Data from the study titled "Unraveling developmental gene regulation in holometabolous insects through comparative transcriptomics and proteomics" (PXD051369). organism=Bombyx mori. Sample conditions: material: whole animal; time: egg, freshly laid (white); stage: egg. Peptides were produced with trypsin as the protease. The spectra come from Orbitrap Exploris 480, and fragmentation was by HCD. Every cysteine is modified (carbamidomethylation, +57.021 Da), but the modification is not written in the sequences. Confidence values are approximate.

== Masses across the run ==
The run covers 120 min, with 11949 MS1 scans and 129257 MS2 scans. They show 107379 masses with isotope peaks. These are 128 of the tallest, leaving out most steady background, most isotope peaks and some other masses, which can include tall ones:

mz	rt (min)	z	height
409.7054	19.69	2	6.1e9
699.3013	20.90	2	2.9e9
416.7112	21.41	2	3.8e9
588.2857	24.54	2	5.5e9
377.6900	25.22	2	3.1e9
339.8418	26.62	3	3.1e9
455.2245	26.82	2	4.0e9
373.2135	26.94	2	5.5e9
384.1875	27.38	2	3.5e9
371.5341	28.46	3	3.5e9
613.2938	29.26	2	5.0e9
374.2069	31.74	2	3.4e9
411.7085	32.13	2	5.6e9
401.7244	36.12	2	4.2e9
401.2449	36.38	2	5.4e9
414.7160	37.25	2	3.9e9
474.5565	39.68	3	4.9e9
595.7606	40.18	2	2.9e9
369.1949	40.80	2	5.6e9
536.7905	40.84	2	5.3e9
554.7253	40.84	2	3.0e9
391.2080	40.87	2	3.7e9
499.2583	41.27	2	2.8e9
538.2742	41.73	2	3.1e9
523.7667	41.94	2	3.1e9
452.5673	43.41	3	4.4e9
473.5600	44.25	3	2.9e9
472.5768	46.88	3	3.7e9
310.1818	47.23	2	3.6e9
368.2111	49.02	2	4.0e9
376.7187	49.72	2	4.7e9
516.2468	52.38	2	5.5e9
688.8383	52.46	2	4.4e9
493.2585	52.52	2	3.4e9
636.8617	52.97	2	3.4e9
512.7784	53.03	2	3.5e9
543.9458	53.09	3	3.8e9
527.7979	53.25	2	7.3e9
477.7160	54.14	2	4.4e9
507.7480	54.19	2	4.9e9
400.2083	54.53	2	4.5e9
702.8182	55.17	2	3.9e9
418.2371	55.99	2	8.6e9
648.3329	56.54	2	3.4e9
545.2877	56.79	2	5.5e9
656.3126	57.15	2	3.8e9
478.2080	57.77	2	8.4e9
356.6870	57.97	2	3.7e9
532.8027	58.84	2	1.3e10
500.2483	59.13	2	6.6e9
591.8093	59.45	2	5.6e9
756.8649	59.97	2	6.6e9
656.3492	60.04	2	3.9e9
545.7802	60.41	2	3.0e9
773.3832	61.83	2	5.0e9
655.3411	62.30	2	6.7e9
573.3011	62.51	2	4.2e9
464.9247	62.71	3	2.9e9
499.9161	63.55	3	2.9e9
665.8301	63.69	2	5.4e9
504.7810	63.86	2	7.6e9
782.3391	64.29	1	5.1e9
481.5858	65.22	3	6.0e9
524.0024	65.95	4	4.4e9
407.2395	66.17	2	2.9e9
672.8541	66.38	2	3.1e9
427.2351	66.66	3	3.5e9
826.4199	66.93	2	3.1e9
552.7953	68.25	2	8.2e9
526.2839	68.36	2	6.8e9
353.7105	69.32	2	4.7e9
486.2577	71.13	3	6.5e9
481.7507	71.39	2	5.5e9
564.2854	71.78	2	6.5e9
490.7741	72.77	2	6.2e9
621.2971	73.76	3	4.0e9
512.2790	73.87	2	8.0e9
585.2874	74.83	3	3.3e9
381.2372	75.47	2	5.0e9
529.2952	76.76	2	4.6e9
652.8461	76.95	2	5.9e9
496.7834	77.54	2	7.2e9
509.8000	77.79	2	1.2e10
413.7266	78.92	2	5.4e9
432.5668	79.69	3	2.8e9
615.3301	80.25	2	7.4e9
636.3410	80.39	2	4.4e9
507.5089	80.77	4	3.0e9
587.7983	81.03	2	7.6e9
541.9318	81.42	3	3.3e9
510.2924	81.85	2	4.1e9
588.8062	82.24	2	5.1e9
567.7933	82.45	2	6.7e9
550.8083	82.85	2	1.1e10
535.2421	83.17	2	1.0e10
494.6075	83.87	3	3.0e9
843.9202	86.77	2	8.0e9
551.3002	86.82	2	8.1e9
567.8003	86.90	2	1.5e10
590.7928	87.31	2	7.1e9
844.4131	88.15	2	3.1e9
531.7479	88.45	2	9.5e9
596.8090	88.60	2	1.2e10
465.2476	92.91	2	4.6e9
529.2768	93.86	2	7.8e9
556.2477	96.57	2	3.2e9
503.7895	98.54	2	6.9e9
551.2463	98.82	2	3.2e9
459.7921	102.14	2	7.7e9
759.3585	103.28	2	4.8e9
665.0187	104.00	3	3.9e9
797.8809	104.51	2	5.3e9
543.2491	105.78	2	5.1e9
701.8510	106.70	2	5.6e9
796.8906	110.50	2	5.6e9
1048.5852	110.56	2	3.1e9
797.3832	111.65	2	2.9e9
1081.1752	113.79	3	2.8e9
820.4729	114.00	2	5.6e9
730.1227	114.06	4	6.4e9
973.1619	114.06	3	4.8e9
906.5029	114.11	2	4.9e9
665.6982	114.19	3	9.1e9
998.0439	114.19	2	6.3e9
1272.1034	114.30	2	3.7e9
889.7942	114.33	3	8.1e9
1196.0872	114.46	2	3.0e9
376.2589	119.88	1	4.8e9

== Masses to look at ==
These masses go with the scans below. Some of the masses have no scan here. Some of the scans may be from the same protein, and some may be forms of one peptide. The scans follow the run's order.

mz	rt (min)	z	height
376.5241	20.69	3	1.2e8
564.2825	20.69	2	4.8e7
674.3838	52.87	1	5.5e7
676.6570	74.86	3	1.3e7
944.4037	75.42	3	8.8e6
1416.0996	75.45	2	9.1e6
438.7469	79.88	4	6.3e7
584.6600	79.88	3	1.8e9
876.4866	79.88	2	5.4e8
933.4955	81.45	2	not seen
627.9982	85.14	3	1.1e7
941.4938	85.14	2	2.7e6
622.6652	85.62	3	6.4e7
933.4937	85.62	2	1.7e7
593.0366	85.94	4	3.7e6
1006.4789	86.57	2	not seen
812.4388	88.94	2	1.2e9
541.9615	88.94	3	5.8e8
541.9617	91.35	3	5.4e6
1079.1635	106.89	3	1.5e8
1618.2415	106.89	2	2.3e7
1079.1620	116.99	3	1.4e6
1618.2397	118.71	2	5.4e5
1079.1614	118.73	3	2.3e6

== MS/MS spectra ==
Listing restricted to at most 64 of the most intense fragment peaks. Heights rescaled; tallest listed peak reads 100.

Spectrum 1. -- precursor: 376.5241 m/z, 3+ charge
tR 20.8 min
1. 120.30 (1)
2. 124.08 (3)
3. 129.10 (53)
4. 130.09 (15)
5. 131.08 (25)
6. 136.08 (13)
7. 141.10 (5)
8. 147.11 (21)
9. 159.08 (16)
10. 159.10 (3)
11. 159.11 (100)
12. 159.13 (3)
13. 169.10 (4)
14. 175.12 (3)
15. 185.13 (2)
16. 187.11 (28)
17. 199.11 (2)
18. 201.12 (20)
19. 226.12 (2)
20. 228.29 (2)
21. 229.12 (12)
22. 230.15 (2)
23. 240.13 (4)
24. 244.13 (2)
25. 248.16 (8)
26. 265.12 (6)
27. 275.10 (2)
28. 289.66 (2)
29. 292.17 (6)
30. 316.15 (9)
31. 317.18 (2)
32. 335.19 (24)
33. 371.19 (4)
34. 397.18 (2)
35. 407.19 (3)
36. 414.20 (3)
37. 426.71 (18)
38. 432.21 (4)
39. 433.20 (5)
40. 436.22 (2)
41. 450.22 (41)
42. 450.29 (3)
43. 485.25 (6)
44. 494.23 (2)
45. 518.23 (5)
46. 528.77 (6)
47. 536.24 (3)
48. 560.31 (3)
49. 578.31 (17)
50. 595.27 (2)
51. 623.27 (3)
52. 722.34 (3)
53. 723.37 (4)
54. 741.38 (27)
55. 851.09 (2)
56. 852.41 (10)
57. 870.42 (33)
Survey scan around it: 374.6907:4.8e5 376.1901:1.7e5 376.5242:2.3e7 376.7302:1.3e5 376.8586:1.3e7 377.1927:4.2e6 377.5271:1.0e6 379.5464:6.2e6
Explained peaks: y1 147.11 | y2 248.16 | y3 335.19 | y4 450.22 | y5 578.31 | y5++ 289.66 | y6 741.38 | y6++ 371.19 | y7 870.42 | y8++ 485.25 | y9++ 528.77 | b2 159.08 | y1-H2O 129.10 | y1-NH3 130.09 | y3-H2O 317.18 | y3-H2O++ 159.10 | y4-H2O 432.21 | y6-H2O 723.37 | y7-H2O 852.41 | y7-H2O++ 426.71 | b3-H2O 240.13 | a2 131.08 | a3 230.15 | SV-CO internal 159.11 | SV-H2O internal 169.10 | SV internal 187.11 | VE-CO internal 201.12 | VE internal 229.12 | YK internal 292.17 | SVE internal 316.15 | YKD internal 407.19 | YKDS internal 494.23 | EYKD internal 536.24 | imm. Y 136.08
What it could be: {"ASVEYKDSTK": "99%"}

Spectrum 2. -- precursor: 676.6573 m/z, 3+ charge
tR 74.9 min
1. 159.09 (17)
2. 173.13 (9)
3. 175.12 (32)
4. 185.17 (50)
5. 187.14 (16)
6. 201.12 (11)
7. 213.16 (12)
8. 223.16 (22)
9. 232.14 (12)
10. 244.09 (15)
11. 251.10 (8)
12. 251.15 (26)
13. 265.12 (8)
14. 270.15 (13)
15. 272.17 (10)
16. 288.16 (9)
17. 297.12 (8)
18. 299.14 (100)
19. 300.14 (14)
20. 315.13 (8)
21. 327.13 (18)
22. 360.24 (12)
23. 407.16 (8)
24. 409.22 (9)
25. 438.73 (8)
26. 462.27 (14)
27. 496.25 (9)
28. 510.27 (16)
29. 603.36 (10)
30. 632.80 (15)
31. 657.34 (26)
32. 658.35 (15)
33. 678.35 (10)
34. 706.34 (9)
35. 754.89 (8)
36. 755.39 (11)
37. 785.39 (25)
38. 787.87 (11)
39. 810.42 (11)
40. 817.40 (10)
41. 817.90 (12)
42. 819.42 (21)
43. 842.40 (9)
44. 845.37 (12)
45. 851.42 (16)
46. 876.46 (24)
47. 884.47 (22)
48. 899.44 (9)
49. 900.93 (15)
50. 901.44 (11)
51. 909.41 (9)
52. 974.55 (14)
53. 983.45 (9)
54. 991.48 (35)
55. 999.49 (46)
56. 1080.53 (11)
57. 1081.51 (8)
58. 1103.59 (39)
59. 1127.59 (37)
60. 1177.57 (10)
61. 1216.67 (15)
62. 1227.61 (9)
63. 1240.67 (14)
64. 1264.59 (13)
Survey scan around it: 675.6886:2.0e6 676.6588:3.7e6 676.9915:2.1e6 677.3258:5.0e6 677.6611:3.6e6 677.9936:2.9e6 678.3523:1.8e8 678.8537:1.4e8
Explained peaks: y1 175.12 | y3 409.22 | y4 510.27 | y5 657.34 | y6 785.39 | y7 884.47 | y8 999.49 | y9 1127.59 | y10 1240.67 | y14++ 851.42 | b2 327.13 | y14-CH4SO++ 819.42 | a2 299.14 | EAN-H2O internal 297.12 | EAN internal 315.13
What it could be: {"YYEANM[Oxidation]IKDVQFTYAR": "99%"}

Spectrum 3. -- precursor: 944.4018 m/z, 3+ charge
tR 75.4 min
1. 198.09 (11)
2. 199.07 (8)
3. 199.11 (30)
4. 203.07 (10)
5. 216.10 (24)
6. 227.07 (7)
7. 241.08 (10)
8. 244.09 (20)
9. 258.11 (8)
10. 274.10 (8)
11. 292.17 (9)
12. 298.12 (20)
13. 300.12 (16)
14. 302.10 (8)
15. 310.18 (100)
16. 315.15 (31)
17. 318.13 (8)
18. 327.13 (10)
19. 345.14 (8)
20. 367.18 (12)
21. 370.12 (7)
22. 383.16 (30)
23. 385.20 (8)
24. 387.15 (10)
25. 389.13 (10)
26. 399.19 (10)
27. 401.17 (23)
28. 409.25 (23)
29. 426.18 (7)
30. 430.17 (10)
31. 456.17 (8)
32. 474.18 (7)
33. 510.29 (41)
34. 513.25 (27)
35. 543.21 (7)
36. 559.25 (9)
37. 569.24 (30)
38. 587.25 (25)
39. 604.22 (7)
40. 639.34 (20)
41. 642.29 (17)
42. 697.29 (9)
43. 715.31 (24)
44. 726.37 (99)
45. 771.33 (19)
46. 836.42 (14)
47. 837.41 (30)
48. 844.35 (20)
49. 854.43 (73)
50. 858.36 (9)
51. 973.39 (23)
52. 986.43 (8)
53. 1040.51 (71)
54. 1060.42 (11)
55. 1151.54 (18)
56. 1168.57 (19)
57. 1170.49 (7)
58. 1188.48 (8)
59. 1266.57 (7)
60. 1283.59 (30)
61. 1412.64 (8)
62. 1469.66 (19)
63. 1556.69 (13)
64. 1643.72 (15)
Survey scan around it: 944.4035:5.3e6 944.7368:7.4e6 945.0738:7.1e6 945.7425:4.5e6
Explained peaks: y2 310.18 | y3 409.25 | y4 510.29 | y5 639.34 | y6 726.37 | y7 854.43 | y8 1040.51 | y9 1168.57 | y10 1283.59 | y11 1412.64 | y12 1469.66 | y13 1556.69 | y14 1643.72 | b2 203.07 | b3 300.12 | b4 401.17 | b5 587.25 | b6 715.31 | b7 844.35 | b8 973.39 | b9 1060.42 | b10 1188.48 | y2-H2O 292.17 | y7-H2O 836.42 | y7-NH3 837.41 | y9-NH3 1151.54 | y10-NH3 1266.57 | b4-H2O 383.16 | b5-H2O 569.24 | b6-H2O 697.29 | a5 559.25 | SQ-H2O internal 198.09 | PT internal 199.11 | SQ internal 216.10 | DQ internal 244.09 | QE internal 258.11 | SGE internal 274.10 | GED internal 302.10 | WQ internal 315.15 | SET internal 318.13 | ESQ-H2O internal 327.13 | ESQ internal 345.14 | QEE internal 387.15 | SGED internal 389.13 | QEES internal 474.18 | PTWQ internal 513.25 | PTWQE internal 642.29 | PTWQEE internal 771.33
What it could be: {"SDPTWQEESQSSGEDQWQSETVYK": "99%"}

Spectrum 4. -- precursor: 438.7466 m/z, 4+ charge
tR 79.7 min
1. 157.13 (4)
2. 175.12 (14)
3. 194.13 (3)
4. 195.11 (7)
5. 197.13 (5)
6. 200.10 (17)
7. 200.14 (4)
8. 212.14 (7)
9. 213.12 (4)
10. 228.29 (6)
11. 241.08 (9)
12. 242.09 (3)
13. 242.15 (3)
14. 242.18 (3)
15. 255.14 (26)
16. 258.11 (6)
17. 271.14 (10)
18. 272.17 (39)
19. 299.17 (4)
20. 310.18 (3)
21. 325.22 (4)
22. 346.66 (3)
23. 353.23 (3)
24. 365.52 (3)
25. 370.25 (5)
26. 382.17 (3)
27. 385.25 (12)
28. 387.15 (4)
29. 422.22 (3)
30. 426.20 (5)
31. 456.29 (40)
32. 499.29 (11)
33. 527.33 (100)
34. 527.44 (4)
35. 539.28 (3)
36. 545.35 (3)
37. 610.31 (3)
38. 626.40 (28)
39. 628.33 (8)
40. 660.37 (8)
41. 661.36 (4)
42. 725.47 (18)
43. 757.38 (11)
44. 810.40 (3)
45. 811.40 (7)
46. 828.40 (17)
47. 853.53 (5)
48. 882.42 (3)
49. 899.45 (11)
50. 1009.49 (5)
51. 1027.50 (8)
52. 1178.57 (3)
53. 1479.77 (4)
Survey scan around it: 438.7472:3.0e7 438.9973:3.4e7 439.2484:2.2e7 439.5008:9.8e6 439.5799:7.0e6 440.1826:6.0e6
Explained peaks: y1 175.12 | y2 272.17 | y3 385.25 | y4 456.29 | y5 527.33 | y6 626.40 | y7 725.47 | y8 853.53 | b2 242.18 | b3 370.25 | b4 499.29 | b5 628.33 | b6 757.38 | b7 828.40 | b8 899.45 | b9 1027.50 | y2-NH3 255.14 | b7-H2O 810.40 | b7-NH3 811.40 | b8-NH3 882.42 | b9-H2O 1009.49 | AQ internal 200.10 | IQ internal 242.15 | QE internal 258.11 | AAQ internal 271.14 | AQV internal 299.17 | QEE internal 387.15
What it could be: {"KIQEEEAAQVVAALPR": "99%"}

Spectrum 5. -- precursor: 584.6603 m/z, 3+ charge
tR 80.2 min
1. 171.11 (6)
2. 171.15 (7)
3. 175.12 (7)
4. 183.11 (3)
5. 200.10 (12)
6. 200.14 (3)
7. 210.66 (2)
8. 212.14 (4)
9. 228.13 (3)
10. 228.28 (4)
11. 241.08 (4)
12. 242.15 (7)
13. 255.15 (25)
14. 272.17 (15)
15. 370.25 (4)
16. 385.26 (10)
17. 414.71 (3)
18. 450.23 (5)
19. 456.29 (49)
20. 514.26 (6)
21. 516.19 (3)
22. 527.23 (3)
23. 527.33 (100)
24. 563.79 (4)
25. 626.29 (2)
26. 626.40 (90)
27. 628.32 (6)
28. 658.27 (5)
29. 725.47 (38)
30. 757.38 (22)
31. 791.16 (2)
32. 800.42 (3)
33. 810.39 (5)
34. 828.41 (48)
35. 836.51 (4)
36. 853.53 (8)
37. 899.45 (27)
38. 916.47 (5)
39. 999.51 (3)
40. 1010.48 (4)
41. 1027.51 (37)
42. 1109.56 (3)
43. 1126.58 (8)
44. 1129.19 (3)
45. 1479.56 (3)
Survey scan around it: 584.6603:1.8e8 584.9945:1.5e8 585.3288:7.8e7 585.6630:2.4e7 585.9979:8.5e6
Same neutral mass as scan 4, at another charge and at about the same time. The peaks in common include that scan's y1, y2, y3, y4, y5, y6, y7 and y8.
Explained peaks: y1 175.12 | y2 272.17 | y3 385.26 | y4 456.29 | y5 527.33 | y6 626.40 | y7 725.47 | y8 853.53 | b3 370.25 | b6 757.38 | b7 828.41 | b7++ 414.71 | b8 899.45 | b8++ 450.23 | b9 1027.51 | b9++ 514.26 | b10 1126.58 | b10++ 563.79 | y2-NH3 255.15 | b9-NH3 1010.48 | a7 800.42 | a9 999.51 | VA internal 171.11 | AQ internal 200.10 | QV-CO internal 200.14 | QV internal 228.13 | IQ internal 242.15 | QEEE internal 516.19
What it could be: {"KIQEEEAAQVVAALPR": "99%"}

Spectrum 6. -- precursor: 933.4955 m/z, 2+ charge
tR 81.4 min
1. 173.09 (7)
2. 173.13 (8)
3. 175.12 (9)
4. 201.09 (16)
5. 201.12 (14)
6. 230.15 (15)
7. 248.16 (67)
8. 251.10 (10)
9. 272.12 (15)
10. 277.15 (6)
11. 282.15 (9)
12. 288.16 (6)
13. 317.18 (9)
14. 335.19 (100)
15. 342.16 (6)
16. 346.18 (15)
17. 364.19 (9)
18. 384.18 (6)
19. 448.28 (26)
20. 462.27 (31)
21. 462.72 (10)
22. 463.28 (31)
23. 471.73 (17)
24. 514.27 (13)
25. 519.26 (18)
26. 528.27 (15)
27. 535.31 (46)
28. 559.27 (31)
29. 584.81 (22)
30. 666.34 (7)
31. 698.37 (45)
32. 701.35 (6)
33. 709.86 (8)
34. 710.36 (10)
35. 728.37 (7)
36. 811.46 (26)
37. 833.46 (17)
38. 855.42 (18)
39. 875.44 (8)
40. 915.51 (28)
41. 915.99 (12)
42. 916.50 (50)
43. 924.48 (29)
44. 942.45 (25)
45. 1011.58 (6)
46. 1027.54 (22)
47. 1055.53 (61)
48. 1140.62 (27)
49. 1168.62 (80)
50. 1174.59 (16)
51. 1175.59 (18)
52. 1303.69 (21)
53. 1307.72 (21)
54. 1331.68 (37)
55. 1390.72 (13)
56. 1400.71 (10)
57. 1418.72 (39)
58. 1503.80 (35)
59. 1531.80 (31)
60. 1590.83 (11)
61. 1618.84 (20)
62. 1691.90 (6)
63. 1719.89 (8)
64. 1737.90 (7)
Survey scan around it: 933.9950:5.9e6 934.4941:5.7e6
Explained peaks: y2 248.16 | y3 335.19 | y4 448.28 | y5 535.31 | y6 698.37 | y7 811.46 | y9 1011.58 | y12 1307.72 | y15++ 833.46 | b2 201.09 | b3 272.12 | b5 559.27 | b8 855.42 | b9 942.45 | b9++ 471.73 | b10 1055.53 | b10++ 528.27 | b11 1168.62 | b11++ 584.81 | b12 1331.68 | b12++ 666.34 | b13 1418.72 | b13++ 709.86 | b14 1531.80 | b15 1618.84 | b16 1719.89 | y2-H2O 230.15 | y3-H2O 317.18 | b9-H2O++ 462.72 | b10-H2O++ 519.26 | b13-H2O 1400.71 | a2 173.09 | a10 1027.54 | a11 1140.62 | a12 1303.69 | a13 1390.72 | a14 1503.80 | a15 1590.83 | SI-CO internal 173.13 | SI internal 201.12 | YS internal 251.10 | SLS internal 288.16 | LYS-H2O internal 346.18 | LYS internal 364.19 | b13++ isotope 710.36
What it could be: {"AEAMRPAQSILYSLSTK": "99%"}

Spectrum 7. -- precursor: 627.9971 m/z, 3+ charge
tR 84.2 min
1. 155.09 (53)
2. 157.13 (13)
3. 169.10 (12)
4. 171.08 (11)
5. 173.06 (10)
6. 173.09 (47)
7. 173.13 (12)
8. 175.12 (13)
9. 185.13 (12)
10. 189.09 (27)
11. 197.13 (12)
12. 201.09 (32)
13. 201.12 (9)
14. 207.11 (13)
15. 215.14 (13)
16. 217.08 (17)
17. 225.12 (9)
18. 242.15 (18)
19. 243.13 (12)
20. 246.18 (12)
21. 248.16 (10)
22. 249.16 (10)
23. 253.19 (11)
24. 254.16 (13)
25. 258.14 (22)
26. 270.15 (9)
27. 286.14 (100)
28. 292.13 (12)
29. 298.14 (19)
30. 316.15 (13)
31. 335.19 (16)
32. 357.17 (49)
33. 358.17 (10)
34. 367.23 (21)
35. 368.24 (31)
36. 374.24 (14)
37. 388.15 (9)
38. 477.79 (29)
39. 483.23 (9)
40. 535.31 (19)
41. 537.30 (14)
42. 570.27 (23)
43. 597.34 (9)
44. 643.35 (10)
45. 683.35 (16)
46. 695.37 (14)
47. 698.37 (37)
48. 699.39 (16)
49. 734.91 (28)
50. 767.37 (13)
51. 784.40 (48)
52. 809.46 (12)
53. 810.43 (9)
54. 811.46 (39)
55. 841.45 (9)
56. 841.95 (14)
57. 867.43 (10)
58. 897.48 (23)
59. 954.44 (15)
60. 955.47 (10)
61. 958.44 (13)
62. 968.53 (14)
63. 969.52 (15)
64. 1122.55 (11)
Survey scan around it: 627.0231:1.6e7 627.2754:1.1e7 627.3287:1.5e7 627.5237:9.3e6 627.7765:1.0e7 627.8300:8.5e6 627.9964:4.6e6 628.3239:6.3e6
Compared with scan 6, this peptide measures about 15.99 Da heavier. Shared peaks include scan 6's b2, y2, y3, y5, y6 and y7. Moved by the same mass, divided by the ion's charge: scan 6's b9 to 958.44, y15++ to 841.45.
Explained peaks: y2 248.16 | y3 335.19 | y5 535.31 | y6 698.37 | y7 811.46 | y15++ 841.45 | b2 201.09 | b9 958.44 | y15-CH4SO++ 809.46 | a2 173.09
What it could be: {"AEAM[Oxidation]RPAQSILYSLSTK": "90%"}

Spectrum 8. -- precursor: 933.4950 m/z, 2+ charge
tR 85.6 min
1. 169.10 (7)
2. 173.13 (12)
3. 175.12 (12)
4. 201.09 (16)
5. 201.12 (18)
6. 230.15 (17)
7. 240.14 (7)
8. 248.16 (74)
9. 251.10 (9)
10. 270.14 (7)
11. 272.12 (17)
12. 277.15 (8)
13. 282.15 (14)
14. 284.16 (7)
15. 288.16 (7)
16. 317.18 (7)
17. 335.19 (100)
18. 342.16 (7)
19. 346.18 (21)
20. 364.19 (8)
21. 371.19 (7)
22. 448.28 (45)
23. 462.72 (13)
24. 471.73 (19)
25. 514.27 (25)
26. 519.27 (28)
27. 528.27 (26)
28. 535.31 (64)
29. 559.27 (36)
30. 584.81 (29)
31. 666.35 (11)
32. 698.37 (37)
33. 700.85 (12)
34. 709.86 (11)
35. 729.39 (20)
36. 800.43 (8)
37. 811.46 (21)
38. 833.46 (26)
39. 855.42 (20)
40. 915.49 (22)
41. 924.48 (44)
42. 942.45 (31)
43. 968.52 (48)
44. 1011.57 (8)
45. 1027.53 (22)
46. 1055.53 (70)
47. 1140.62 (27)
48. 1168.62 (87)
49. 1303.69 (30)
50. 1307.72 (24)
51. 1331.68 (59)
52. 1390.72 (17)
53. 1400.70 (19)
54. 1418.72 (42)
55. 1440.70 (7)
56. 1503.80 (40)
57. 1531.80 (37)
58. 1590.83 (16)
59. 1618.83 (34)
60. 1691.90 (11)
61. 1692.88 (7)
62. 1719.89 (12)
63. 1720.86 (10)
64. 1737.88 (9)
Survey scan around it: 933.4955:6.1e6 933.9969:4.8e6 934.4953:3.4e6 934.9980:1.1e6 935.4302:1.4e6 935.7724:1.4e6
The same precursor as scan 6, but 4 min later. Shared peaks include that scan's y3, y4, y5, y6, y7, y9, y12 and y15++.
Explained peaks: y2 248.16 | y3 335.19 | y4 448.28 | y5 535.31 | y6 698.37 | y7 811.46 | y9 1011.57 | y12 1307.72 | y15++ 833.46 | b2 201.09 | b3 272.12 | b5 559.27 | b8 855.42 | b9 942.45 | b9++ 471.73 | b10 1055.53 | b10++ 528.27 | b11 1168.62 | b11++ 584.81 | b12 1331.68 | b12++ 666.35 | b13 1418.72 | b13++ 709.86 | b14 1531.80 | b15 1618.83 | b16 1719.89 | y2-H2O 230.15 | y3-H2O 317.18 | b9-H2O++ 462.72 | b10-H2O++ 519.27 | b13-H2O 1400.70 | b13-H2O++ 700.85 | a10 1027.53 | a11 1140.62 | a12 1303.69 | a13 1390.72 | a14 1503.80 | a15 1590.83 | precursor-H2O++ 924.48 | PA internal 169.10 | SI-CO internal 173.13 | SI internal 201.12 | YS internal 251.10 | SLS-H2O internal 270.14 | LY internal 277.15 | SLS internal 288.16 | LYS-H2O internal 346.18 | LYS internal 364.19
What it could be: {"AEAMRPAQSILYSLSTK": "99%"}

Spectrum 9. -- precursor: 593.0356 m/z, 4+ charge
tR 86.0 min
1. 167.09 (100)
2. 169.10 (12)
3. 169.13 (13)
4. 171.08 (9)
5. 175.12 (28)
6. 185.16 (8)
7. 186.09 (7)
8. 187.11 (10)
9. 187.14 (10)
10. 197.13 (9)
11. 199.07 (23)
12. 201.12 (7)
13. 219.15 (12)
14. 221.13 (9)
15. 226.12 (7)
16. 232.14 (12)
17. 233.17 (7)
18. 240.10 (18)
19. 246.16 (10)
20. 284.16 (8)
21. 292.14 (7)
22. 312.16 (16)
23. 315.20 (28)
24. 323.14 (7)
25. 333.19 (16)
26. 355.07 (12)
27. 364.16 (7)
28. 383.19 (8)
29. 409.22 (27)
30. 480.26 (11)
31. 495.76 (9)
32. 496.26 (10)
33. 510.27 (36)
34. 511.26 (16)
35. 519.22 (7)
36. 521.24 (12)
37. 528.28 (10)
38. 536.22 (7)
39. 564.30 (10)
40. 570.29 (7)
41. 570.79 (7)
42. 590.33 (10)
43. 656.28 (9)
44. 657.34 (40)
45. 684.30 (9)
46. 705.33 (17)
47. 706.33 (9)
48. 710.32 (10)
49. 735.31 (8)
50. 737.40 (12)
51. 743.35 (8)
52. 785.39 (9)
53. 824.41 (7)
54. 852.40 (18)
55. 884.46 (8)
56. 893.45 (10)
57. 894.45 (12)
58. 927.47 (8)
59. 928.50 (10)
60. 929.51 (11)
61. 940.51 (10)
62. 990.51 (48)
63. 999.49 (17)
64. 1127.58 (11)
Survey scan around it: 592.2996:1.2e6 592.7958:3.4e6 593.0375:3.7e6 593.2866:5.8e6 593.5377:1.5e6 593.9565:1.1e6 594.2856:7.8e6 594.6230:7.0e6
Compared with scan 2, the neutral mass is about 341.16 Da heavier. The peaks in common include that scan's y1, y3, y4, y5, y6, y7, y8 and y9.
Explained peaks: y1 175.12 | y2 246.16 | y3 409.22 | y4 510.27 | y5 657.34 | y6 785.39 | y7 884.46 | y8 999.49 | y9 1127.58 | y9++ 564.30 | b4 521.24 | b5 684.30 | b3-NH3++ 171.08
What it could be: {"DNKYYEANMIKDVQFTYAR": "99%"}

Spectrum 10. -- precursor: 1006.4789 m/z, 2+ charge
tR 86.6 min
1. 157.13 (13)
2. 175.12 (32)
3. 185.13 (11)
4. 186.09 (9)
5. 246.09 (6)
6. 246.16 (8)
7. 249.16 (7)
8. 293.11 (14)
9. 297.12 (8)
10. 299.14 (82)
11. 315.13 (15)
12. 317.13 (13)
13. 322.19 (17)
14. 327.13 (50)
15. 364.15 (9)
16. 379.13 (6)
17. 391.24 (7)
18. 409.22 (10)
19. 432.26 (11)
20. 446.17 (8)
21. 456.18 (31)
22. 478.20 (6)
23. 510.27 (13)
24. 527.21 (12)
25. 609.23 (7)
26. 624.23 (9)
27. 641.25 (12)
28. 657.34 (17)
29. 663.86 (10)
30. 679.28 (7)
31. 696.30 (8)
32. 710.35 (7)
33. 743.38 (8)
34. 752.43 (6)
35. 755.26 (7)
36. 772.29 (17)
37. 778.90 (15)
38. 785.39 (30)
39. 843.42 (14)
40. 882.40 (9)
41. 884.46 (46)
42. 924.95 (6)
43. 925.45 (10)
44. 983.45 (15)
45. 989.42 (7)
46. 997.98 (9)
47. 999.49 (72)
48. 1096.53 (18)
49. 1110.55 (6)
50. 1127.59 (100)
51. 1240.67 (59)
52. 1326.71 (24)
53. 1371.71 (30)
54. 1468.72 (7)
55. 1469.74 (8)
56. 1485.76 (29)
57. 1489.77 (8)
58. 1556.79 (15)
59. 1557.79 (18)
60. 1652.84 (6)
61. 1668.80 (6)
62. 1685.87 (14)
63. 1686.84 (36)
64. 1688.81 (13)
Relative to scan 2, the neutral mass is about 16.01 Da lighter. Shared peaks include scan 2's y3, y4, y5, y6, y7, y8, y9 and y10. Moved by the same mass, divided by the ion's charge: that scan's y14++ to 843.42.
Explained peaks: y1 175.12 | y2 246.16 | y3 409.22 | y4 510.27 | y5 657.34 | y6 785.39 | y7 884.46 | y8 999.49 | y9 1127.59 | y10 1240.67 | y11 1371.71 | y12 1485.76 | y12++ 743.38 | y13 1556.79 | y13++ 778.90 | y14++ 843.42 | y15++ 924.95 | b2 327.13 | b3 456.18 | b4 527.21 | b5 641.25 | b6 772.29 | y9-NH3 1110.55 | y12-NH3 1468.72 | y14-NH3 1668.80 | b5-NH3 624.23 | b6-NH3 755.26 | a2 299.14 | AN internal 186.09 | NM internal 246.09 | YE internal 293.11 | EAN-H2O internal 297.12 | EAN internal 315.13 | ANM internal 317.13 | YEA internal 364.15 | EANM internal 446.17 | y15++ isotope 925.45 | y12-NH3 isotope 1469.74 | y13 isotope 1557.79
What it could be: {"YYEANMIKDVQFTYAR": "99%"}

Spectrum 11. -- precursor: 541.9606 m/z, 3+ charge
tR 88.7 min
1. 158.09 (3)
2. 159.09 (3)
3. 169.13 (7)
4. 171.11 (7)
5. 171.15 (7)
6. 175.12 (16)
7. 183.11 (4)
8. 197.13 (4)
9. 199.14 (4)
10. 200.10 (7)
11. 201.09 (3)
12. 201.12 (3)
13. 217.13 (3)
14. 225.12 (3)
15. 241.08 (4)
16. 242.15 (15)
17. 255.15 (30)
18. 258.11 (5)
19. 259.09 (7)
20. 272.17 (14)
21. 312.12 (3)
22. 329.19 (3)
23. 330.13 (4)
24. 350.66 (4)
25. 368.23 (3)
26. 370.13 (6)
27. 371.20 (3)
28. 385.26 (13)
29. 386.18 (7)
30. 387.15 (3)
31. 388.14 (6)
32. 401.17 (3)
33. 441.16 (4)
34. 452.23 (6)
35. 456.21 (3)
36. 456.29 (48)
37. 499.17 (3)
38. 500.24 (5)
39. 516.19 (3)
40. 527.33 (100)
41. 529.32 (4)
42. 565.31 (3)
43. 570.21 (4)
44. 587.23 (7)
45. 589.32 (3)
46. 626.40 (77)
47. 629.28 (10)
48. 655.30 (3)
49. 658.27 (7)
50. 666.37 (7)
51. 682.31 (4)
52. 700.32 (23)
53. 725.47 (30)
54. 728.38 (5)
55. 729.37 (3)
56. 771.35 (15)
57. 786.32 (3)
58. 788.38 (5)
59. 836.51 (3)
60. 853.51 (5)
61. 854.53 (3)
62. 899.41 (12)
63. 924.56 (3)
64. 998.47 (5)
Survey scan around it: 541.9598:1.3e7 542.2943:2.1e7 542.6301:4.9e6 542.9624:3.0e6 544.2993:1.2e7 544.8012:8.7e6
Compared with scan 4, the neutral mass is about 128.10 Da lighter. Shared peaks include scan 4's y1, y2, y3, y4, y5, y6, y7 and y8. Shifted by that mass: that scan's b3 to 242.15 (b2 here), b4 to 371.20 (b3 here), b5 to 500.24 (b4 here), b6 to 629.28 (b5 here), b7 to 700.32 (b6 here).
Explained peaks: y1 175.12 | y2 272.17 | y3 385.26 | y4 456.29 | y5 527.33 | y6 626.40 | y7 725.47 | y8 853.51 | y9 924.56 | b2 242.15 | b3 371.20 | b4 500.24 | b5 629.28 | b6 700.32 | b7 771.35 | b8 899.41 | b9 998.47 | y1-NH3 158.09 | y2-NH3 255.15 | y3-NH3 368.23 | y8-NH3 836.51 | b2-NH3 225.12 | b6-H2O 682.31 | VA internal 171.11 | VV-CO internal 171.15 | VV internal 199.14 | AQ internal 200.10 | EA internal 201.09 | EE-H2O internal 241.08 | QE internal 258.11 | EE internal 259.09 | EEA-H2O internal 312.12 | EEA internal 330.13 | EEE-H2O internal 370.13 | QEE internal 387.15 | EEE internal 388.14 | EEAA internal 401.17 | QEEE internal 516.19
What it could be: {"IQEEEAAQVVAALPR": "99%"}

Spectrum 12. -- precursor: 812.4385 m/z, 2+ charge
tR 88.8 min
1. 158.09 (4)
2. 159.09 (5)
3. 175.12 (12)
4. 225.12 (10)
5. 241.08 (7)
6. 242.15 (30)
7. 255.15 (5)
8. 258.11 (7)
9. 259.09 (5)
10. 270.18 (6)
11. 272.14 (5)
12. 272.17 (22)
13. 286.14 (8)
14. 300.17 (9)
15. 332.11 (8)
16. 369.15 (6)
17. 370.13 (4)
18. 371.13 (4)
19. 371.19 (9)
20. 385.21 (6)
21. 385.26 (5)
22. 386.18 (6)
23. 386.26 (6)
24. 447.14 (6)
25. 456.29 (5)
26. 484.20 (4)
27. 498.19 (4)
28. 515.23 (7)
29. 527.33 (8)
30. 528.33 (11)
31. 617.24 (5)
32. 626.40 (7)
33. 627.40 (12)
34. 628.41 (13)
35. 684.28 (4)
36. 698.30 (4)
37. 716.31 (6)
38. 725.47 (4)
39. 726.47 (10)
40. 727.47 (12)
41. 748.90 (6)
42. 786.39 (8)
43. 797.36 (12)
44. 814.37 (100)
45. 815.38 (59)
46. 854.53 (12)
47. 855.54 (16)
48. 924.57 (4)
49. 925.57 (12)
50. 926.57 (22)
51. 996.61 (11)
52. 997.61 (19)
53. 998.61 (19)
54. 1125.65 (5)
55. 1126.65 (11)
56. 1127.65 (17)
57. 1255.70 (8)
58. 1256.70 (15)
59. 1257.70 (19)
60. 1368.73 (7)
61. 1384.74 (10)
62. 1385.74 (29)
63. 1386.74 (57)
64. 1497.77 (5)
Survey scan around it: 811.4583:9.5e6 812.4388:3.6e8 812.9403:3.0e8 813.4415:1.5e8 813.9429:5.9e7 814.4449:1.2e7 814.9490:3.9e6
The same neutral mass as scan 11, at another charge and at about the same time. Shared peaks include that scan's y1, y2, y3, y4, y5, y6, y7 and y9.
Explained peaks: y1 175.12 | y2 272.17 | y3 385.26 | y4 456.29 | y5 527.33 | y6 626.40 | y7 725.47 | y9 924.57 | b2 242.15 | b3 371.19 | y1-NH3 158.09 | y2-NH3 255.15 | b2-NH3 225.12
What it could be: {"IQEEEAAQVVAALPR": "99%"}

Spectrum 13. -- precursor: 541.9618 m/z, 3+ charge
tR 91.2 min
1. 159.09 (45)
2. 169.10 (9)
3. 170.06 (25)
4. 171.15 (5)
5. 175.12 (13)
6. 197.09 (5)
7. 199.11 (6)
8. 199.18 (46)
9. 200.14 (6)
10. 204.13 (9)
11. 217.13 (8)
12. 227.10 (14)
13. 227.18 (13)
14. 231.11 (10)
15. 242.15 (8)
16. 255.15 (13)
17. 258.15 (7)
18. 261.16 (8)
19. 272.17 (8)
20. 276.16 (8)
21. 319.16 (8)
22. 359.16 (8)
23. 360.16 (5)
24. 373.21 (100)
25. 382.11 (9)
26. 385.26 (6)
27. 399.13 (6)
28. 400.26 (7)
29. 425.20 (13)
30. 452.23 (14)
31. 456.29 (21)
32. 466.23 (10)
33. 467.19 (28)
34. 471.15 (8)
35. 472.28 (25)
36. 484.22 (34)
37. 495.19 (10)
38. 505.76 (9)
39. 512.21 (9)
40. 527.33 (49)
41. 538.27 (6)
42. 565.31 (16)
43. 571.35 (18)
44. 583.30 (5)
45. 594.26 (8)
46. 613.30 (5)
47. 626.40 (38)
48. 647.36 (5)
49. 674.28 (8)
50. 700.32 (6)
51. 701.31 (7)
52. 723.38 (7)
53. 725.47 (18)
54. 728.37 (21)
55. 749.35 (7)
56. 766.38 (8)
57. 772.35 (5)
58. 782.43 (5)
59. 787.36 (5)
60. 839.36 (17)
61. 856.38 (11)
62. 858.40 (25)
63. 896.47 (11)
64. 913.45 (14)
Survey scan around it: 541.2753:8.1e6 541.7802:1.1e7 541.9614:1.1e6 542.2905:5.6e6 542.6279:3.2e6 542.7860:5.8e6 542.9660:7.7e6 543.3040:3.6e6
Same neutral mass as scan 12, at another charge, but 2 min later. Shared peaks include scan 12's b2, y1, y2, y3, y4, y5, y6 and y7.
Explained peaks: y1 175.12 | y2 272.17 | y3 385.26 | y4 456.29 | y5 527.33 | y6 626.40 | y7 725.47 | b2 242.15 | b6 700.32 | y2-NH3 255.15
What it could be: {"IQEEEAAQVVAALPR": "99%"}

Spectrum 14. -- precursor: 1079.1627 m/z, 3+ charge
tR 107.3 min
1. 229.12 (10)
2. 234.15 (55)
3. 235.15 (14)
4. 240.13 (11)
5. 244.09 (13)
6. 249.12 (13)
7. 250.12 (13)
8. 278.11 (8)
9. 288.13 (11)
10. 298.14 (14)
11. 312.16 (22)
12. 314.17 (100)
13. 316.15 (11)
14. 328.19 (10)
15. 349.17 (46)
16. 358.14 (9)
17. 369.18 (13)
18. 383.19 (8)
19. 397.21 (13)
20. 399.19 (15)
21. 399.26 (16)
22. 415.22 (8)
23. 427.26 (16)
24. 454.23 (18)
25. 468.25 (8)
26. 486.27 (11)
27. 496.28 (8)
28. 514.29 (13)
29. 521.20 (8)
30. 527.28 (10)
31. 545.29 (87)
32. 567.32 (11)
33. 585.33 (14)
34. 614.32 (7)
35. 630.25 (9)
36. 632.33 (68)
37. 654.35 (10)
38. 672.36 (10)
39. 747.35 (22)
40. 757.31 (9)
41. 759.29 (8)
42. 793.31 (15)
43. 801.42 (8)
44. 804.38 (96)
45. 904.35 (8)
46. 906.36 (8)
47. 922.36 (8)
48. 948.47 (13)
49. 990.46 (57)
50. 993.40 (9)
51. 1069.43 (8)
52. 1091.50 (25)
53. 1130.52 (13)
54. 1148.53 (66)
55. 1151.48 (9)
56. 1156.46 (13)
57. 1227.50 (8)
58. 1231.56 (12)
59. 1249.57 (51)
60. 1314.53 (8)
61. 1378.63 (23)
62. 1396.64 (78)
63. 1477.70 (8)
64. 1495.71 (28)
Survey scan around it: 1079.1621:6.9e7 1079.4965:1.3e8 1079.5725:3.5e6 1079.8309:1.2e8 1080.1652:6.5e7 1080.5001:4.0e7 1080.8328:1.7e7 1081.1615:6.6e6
Explained peaks: y2 234.15 | y3 349.17 | y5 545.29 | y6 632.33 | y7 747.35 | y8 804.38 | y9 990.46 | y10 1091.50 | y11 1148.53 | y12 1249.57 | y13 1396.64 | y14 1495.71 | b3 314.17 | b4 427.26 | b5 514.29 | b7 672.36 | b9 948.47 | y5-H2O 527.28 | y11-H2O 1130.52 | y12-H2O 1231.56 | y13-H2O 1378.63 | y14-H2O 1477.70 | b5-H2O 496.28 | b6-H2O 567.32 | b7-H2O 654.35 | b8-H2O 801.42 | a4 399.26 | DL internal 229.12 | QD internal 244.09 | FT internal 249.12 | NY-CO internal 250.12 | NY internal 278.11 | TW internal 288.13 | DLS-H2O internal 298.14 | PVD internal 312.16 | DLS internal 316.15 | VDL internal 328.19 | DQN internal 358.14 | DSPV internal 399.19 | DQNY internal 521.20
What it could be: {"VVDLSASFEGSQDQNYVFTGTWGDSPVDSK": "99%"}

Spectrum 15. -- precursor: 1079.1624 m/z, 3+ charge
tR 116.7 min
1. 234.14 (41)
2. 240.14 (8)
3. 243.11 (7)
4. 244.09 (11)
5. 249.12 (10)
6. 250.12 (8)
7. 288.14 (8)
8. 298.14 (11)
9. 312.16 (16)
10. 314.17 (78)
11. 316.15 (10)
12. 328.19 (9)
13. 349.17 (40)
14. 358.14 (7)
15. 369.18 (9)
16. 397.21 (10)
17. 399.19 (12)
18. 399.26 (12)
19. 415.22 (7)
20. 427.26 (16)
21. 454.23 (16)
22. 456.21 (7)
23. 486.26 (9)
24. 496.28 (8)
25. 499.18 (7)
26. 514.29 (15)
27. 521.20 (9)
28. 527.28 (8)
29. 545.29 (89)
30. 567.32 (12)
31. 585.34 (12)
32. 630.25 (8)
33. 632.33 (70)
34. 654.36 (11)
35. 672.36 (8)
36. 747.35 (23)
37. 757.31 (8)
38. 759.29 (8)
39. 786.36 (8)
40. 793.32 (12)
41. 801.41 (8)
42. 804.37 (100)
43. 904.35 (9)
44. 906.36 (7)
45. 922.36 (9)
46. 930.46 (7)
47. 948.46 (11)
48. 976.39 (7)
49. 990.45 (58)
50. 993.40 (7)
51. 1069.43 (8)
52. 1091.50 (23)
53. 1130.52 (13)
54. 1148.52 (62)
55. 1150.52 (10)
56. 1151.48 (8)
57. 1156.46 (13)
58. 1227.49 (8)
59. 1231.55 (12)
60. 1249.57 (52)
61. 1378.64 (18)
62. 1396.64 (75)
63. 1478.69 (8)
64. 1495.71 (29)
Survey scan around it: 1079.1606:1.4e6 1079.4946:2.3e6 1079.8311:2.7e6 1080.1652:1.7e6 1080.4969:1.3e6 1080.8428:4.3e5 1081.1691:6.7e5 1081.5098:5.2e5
The same precursor as scan 14, but 9 min later. Recurring here: scan 14's y7, y8, y9, y10, y11, y12, y13 and y14.
Explained peaks: y2 234.14 | y3 349.17 | y5 545.29 | y6 632.33 | y7 747.35 | y8 804.37 | y9 990.45 | y10 1091.50 | y11 1148.52 | y12 1249.57 | y13 1396.64 | y14 1495.71 | b3 314.17 | b4 427.26 | b5 514.29 | b7 672.36 | b9 948.46 | y5-H2O 527.28 | y8-H2O 786.36 | y11-H2O 1130.52 | y12-H2O 1231.55 | y13-H2O 1378.64 | y14-NH3 1478.69 | b5-H2O 496.28 | b6-H2O 567.32 | b8-H2O 801.41 | b9-H2O 930.46 | a4 399.26 | QN internal 243.11 | FT internal 249.12 | TW internal 288.14 | DLS-H2O internal 298.14 | PVD internal 312.16 | DLS internal 316.15 | VDL internal 328.19 | DQN internal 358.14 | DSPV internal 399.19 | VDLS internal 415.22 | DQNY internal 521.20
What it could be: {"VVDLSASFEGSQDQNYVFTGTWGDSPVDSK": "99%"}

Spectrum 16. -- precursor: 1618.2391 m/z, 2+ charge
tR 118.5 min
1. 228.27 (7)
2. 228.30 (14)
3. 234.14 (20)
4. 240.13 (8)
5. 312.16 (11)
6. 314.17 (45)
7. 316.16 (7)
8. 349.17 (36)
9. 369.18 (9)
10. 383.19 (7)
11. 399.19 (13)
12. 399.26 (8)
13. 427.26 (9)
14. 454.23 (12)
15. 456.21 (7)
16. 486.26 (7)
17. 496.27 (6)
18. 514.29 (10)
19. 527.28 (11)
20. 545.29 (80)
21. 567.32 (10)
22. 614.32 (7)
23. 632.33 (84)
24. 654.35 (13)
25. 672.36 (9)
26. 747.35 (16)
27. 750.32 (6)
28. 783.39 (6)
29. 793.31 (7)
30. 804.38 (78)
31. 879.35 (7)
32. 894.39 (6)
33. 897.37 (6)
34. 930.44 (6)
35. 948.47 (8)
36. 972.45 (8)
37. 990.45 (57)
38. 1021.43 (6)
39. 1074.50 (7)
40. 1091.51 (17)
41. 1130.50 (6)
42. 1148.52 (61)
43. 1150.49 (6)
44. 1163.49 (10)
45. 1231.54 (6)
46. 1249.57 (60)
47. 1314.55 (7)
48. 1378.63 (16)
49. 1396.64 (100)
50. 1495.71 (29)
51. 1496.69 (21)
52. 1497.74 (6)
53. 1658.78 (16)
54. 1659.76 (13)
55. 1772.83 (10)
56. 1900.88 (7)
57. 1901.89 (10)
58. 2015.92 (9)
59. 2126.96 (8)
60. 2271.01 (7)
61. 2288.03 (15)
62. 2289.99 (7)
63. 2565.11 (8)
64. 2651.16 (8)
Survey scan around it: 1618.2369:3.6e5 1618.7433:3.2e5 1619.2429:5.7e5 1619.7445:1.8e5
Same neutral mass as scan 15, at another charge, but 2 min later. Recurring here: scan 15's y7, y8, y9, y10, y11, y12, y13 and y14.
Explained peaks: y2 234.14 | y3 349.17 | y5 545.29 | y6 632.33 | y7 747.35 | y8 804.38 | y9 990.45 | y10 1091.51 | y11 1148.52 | y12 1249.57 | y13 1396.64 | y14 1495.71 | y15 1658.78 | y16 1772.83 | y17 1900.88 | y18 2015.92 | y21 2288.03 | y24 2651.16 | b3 314.17 | b4 427.26 | b5 514.29 | b7 672.36 | b9 948.47 | y5-H2O 527.28 | y6-H2O 614.32 | y9-H2O 972.45 | y11-H2O 1130.50 | y13-H2O 1378.63 | y21-NH3 2271.01 | b5-H2O 496.27 | b6-H2O 567.32 | b7-H2O 654.35 | b11-H2O 1074.50 | b20-H2O 2126.96 | a4 399.26 | PVD internal 312.16 | DSPV internal 399.19 | y17 isotope 1901.89
What it could be: {"VVDLSASFEGSQDQNYVFTGTWGDSPVDSK": "99%"}

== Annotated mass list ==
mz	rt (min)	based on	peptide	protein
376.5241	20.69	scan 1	ASVEYKDSTK	a variant or close relative of VG
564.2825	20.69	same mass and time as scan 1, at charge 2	ASVEYKDSTK	a variant or close relative of VG
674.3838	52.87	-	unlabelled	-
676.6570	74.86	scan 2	YYEANM[Oxidation]IKDVQFTYAR	a variant or close relative of VG
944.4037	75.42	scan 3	SDPTWQEESQSSGEDQWQSETVYK	a variant or close relative of VG
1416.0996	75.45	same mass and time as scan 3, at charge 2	SDPTWQEESQSSGEDQWQSETVYK	a variant or close relative of VG
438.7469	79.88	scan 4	KIQEEEAAQVVAALPR	a variant or close relative of VG
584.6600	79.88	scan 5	KIQEEEAAQVVAALPR	a variant or close relative of VG
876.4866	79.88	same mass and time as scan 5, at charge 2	KIQEEEAAQVVAALPR	a variant or close relative of VG
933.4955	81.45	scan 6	AEAMRPAQSILYSLSTK	a variant or close relative of VG
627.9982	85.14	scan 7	AEAM[Oxidation]RPAQSILYSLSTK	a variant or close relative of VG
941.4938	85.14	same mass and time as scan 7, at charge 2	AEAM[Oxidation]RPAQSILYSLSTK	a variant or close relative of VG
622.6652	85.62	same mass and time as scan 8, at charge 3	AEAMRPAQSILYSLSTK	a variant or close relative of VG
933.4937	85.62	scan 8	AEAMRPAQSILYSLSTK	a variant or close relative of VG
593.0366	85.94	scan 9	DNKYYEANMIKDVQFTYAR	a variant or close relative of VG
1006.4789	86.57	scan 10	YYEANMIKDVQFTYAR	a variant or close relative of VG
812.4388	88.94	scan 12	IQEEEAAQVVAALPR	a variant or close relative of VG
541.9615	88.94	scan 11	IQEEEAAQVVAALPR	a variant or close relative of VG
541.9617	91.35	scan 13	IQEEEAAQVVAALPR	a variant or close relative of VG
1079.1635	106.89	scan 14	VVDLSASFEGSQDQNYVFTGTWGDSPVDSK	a variant or close relative of VG
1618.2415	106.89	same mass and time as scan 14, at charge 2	VVDLSASFEGSQDQNYVFTGTWGDSPVDSK	a variant or close relative of VG
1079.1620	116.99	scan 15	VVDLSASFEGSQDQNYVFTGTWGDSPVDSK	a variant or close relative of VG
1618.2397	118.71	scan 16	VVDLSASFEGSQDQNYVFTGTWGDSPVDSK	a variant or close relative of VG
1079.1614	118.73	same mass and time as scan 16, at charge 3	VVDLSASFEGSQDQNYVFTGTWGDSPVDSK	a variant or close relative of VG

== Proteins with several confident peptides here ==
- Scans 1, 2, 3, 4, 5, 6, 7, 8, 9, 10, 11, 12, 13, 14, 15 and 16: 8 peptides of Vitellogenin (VG, Q27309) or of its close relatives.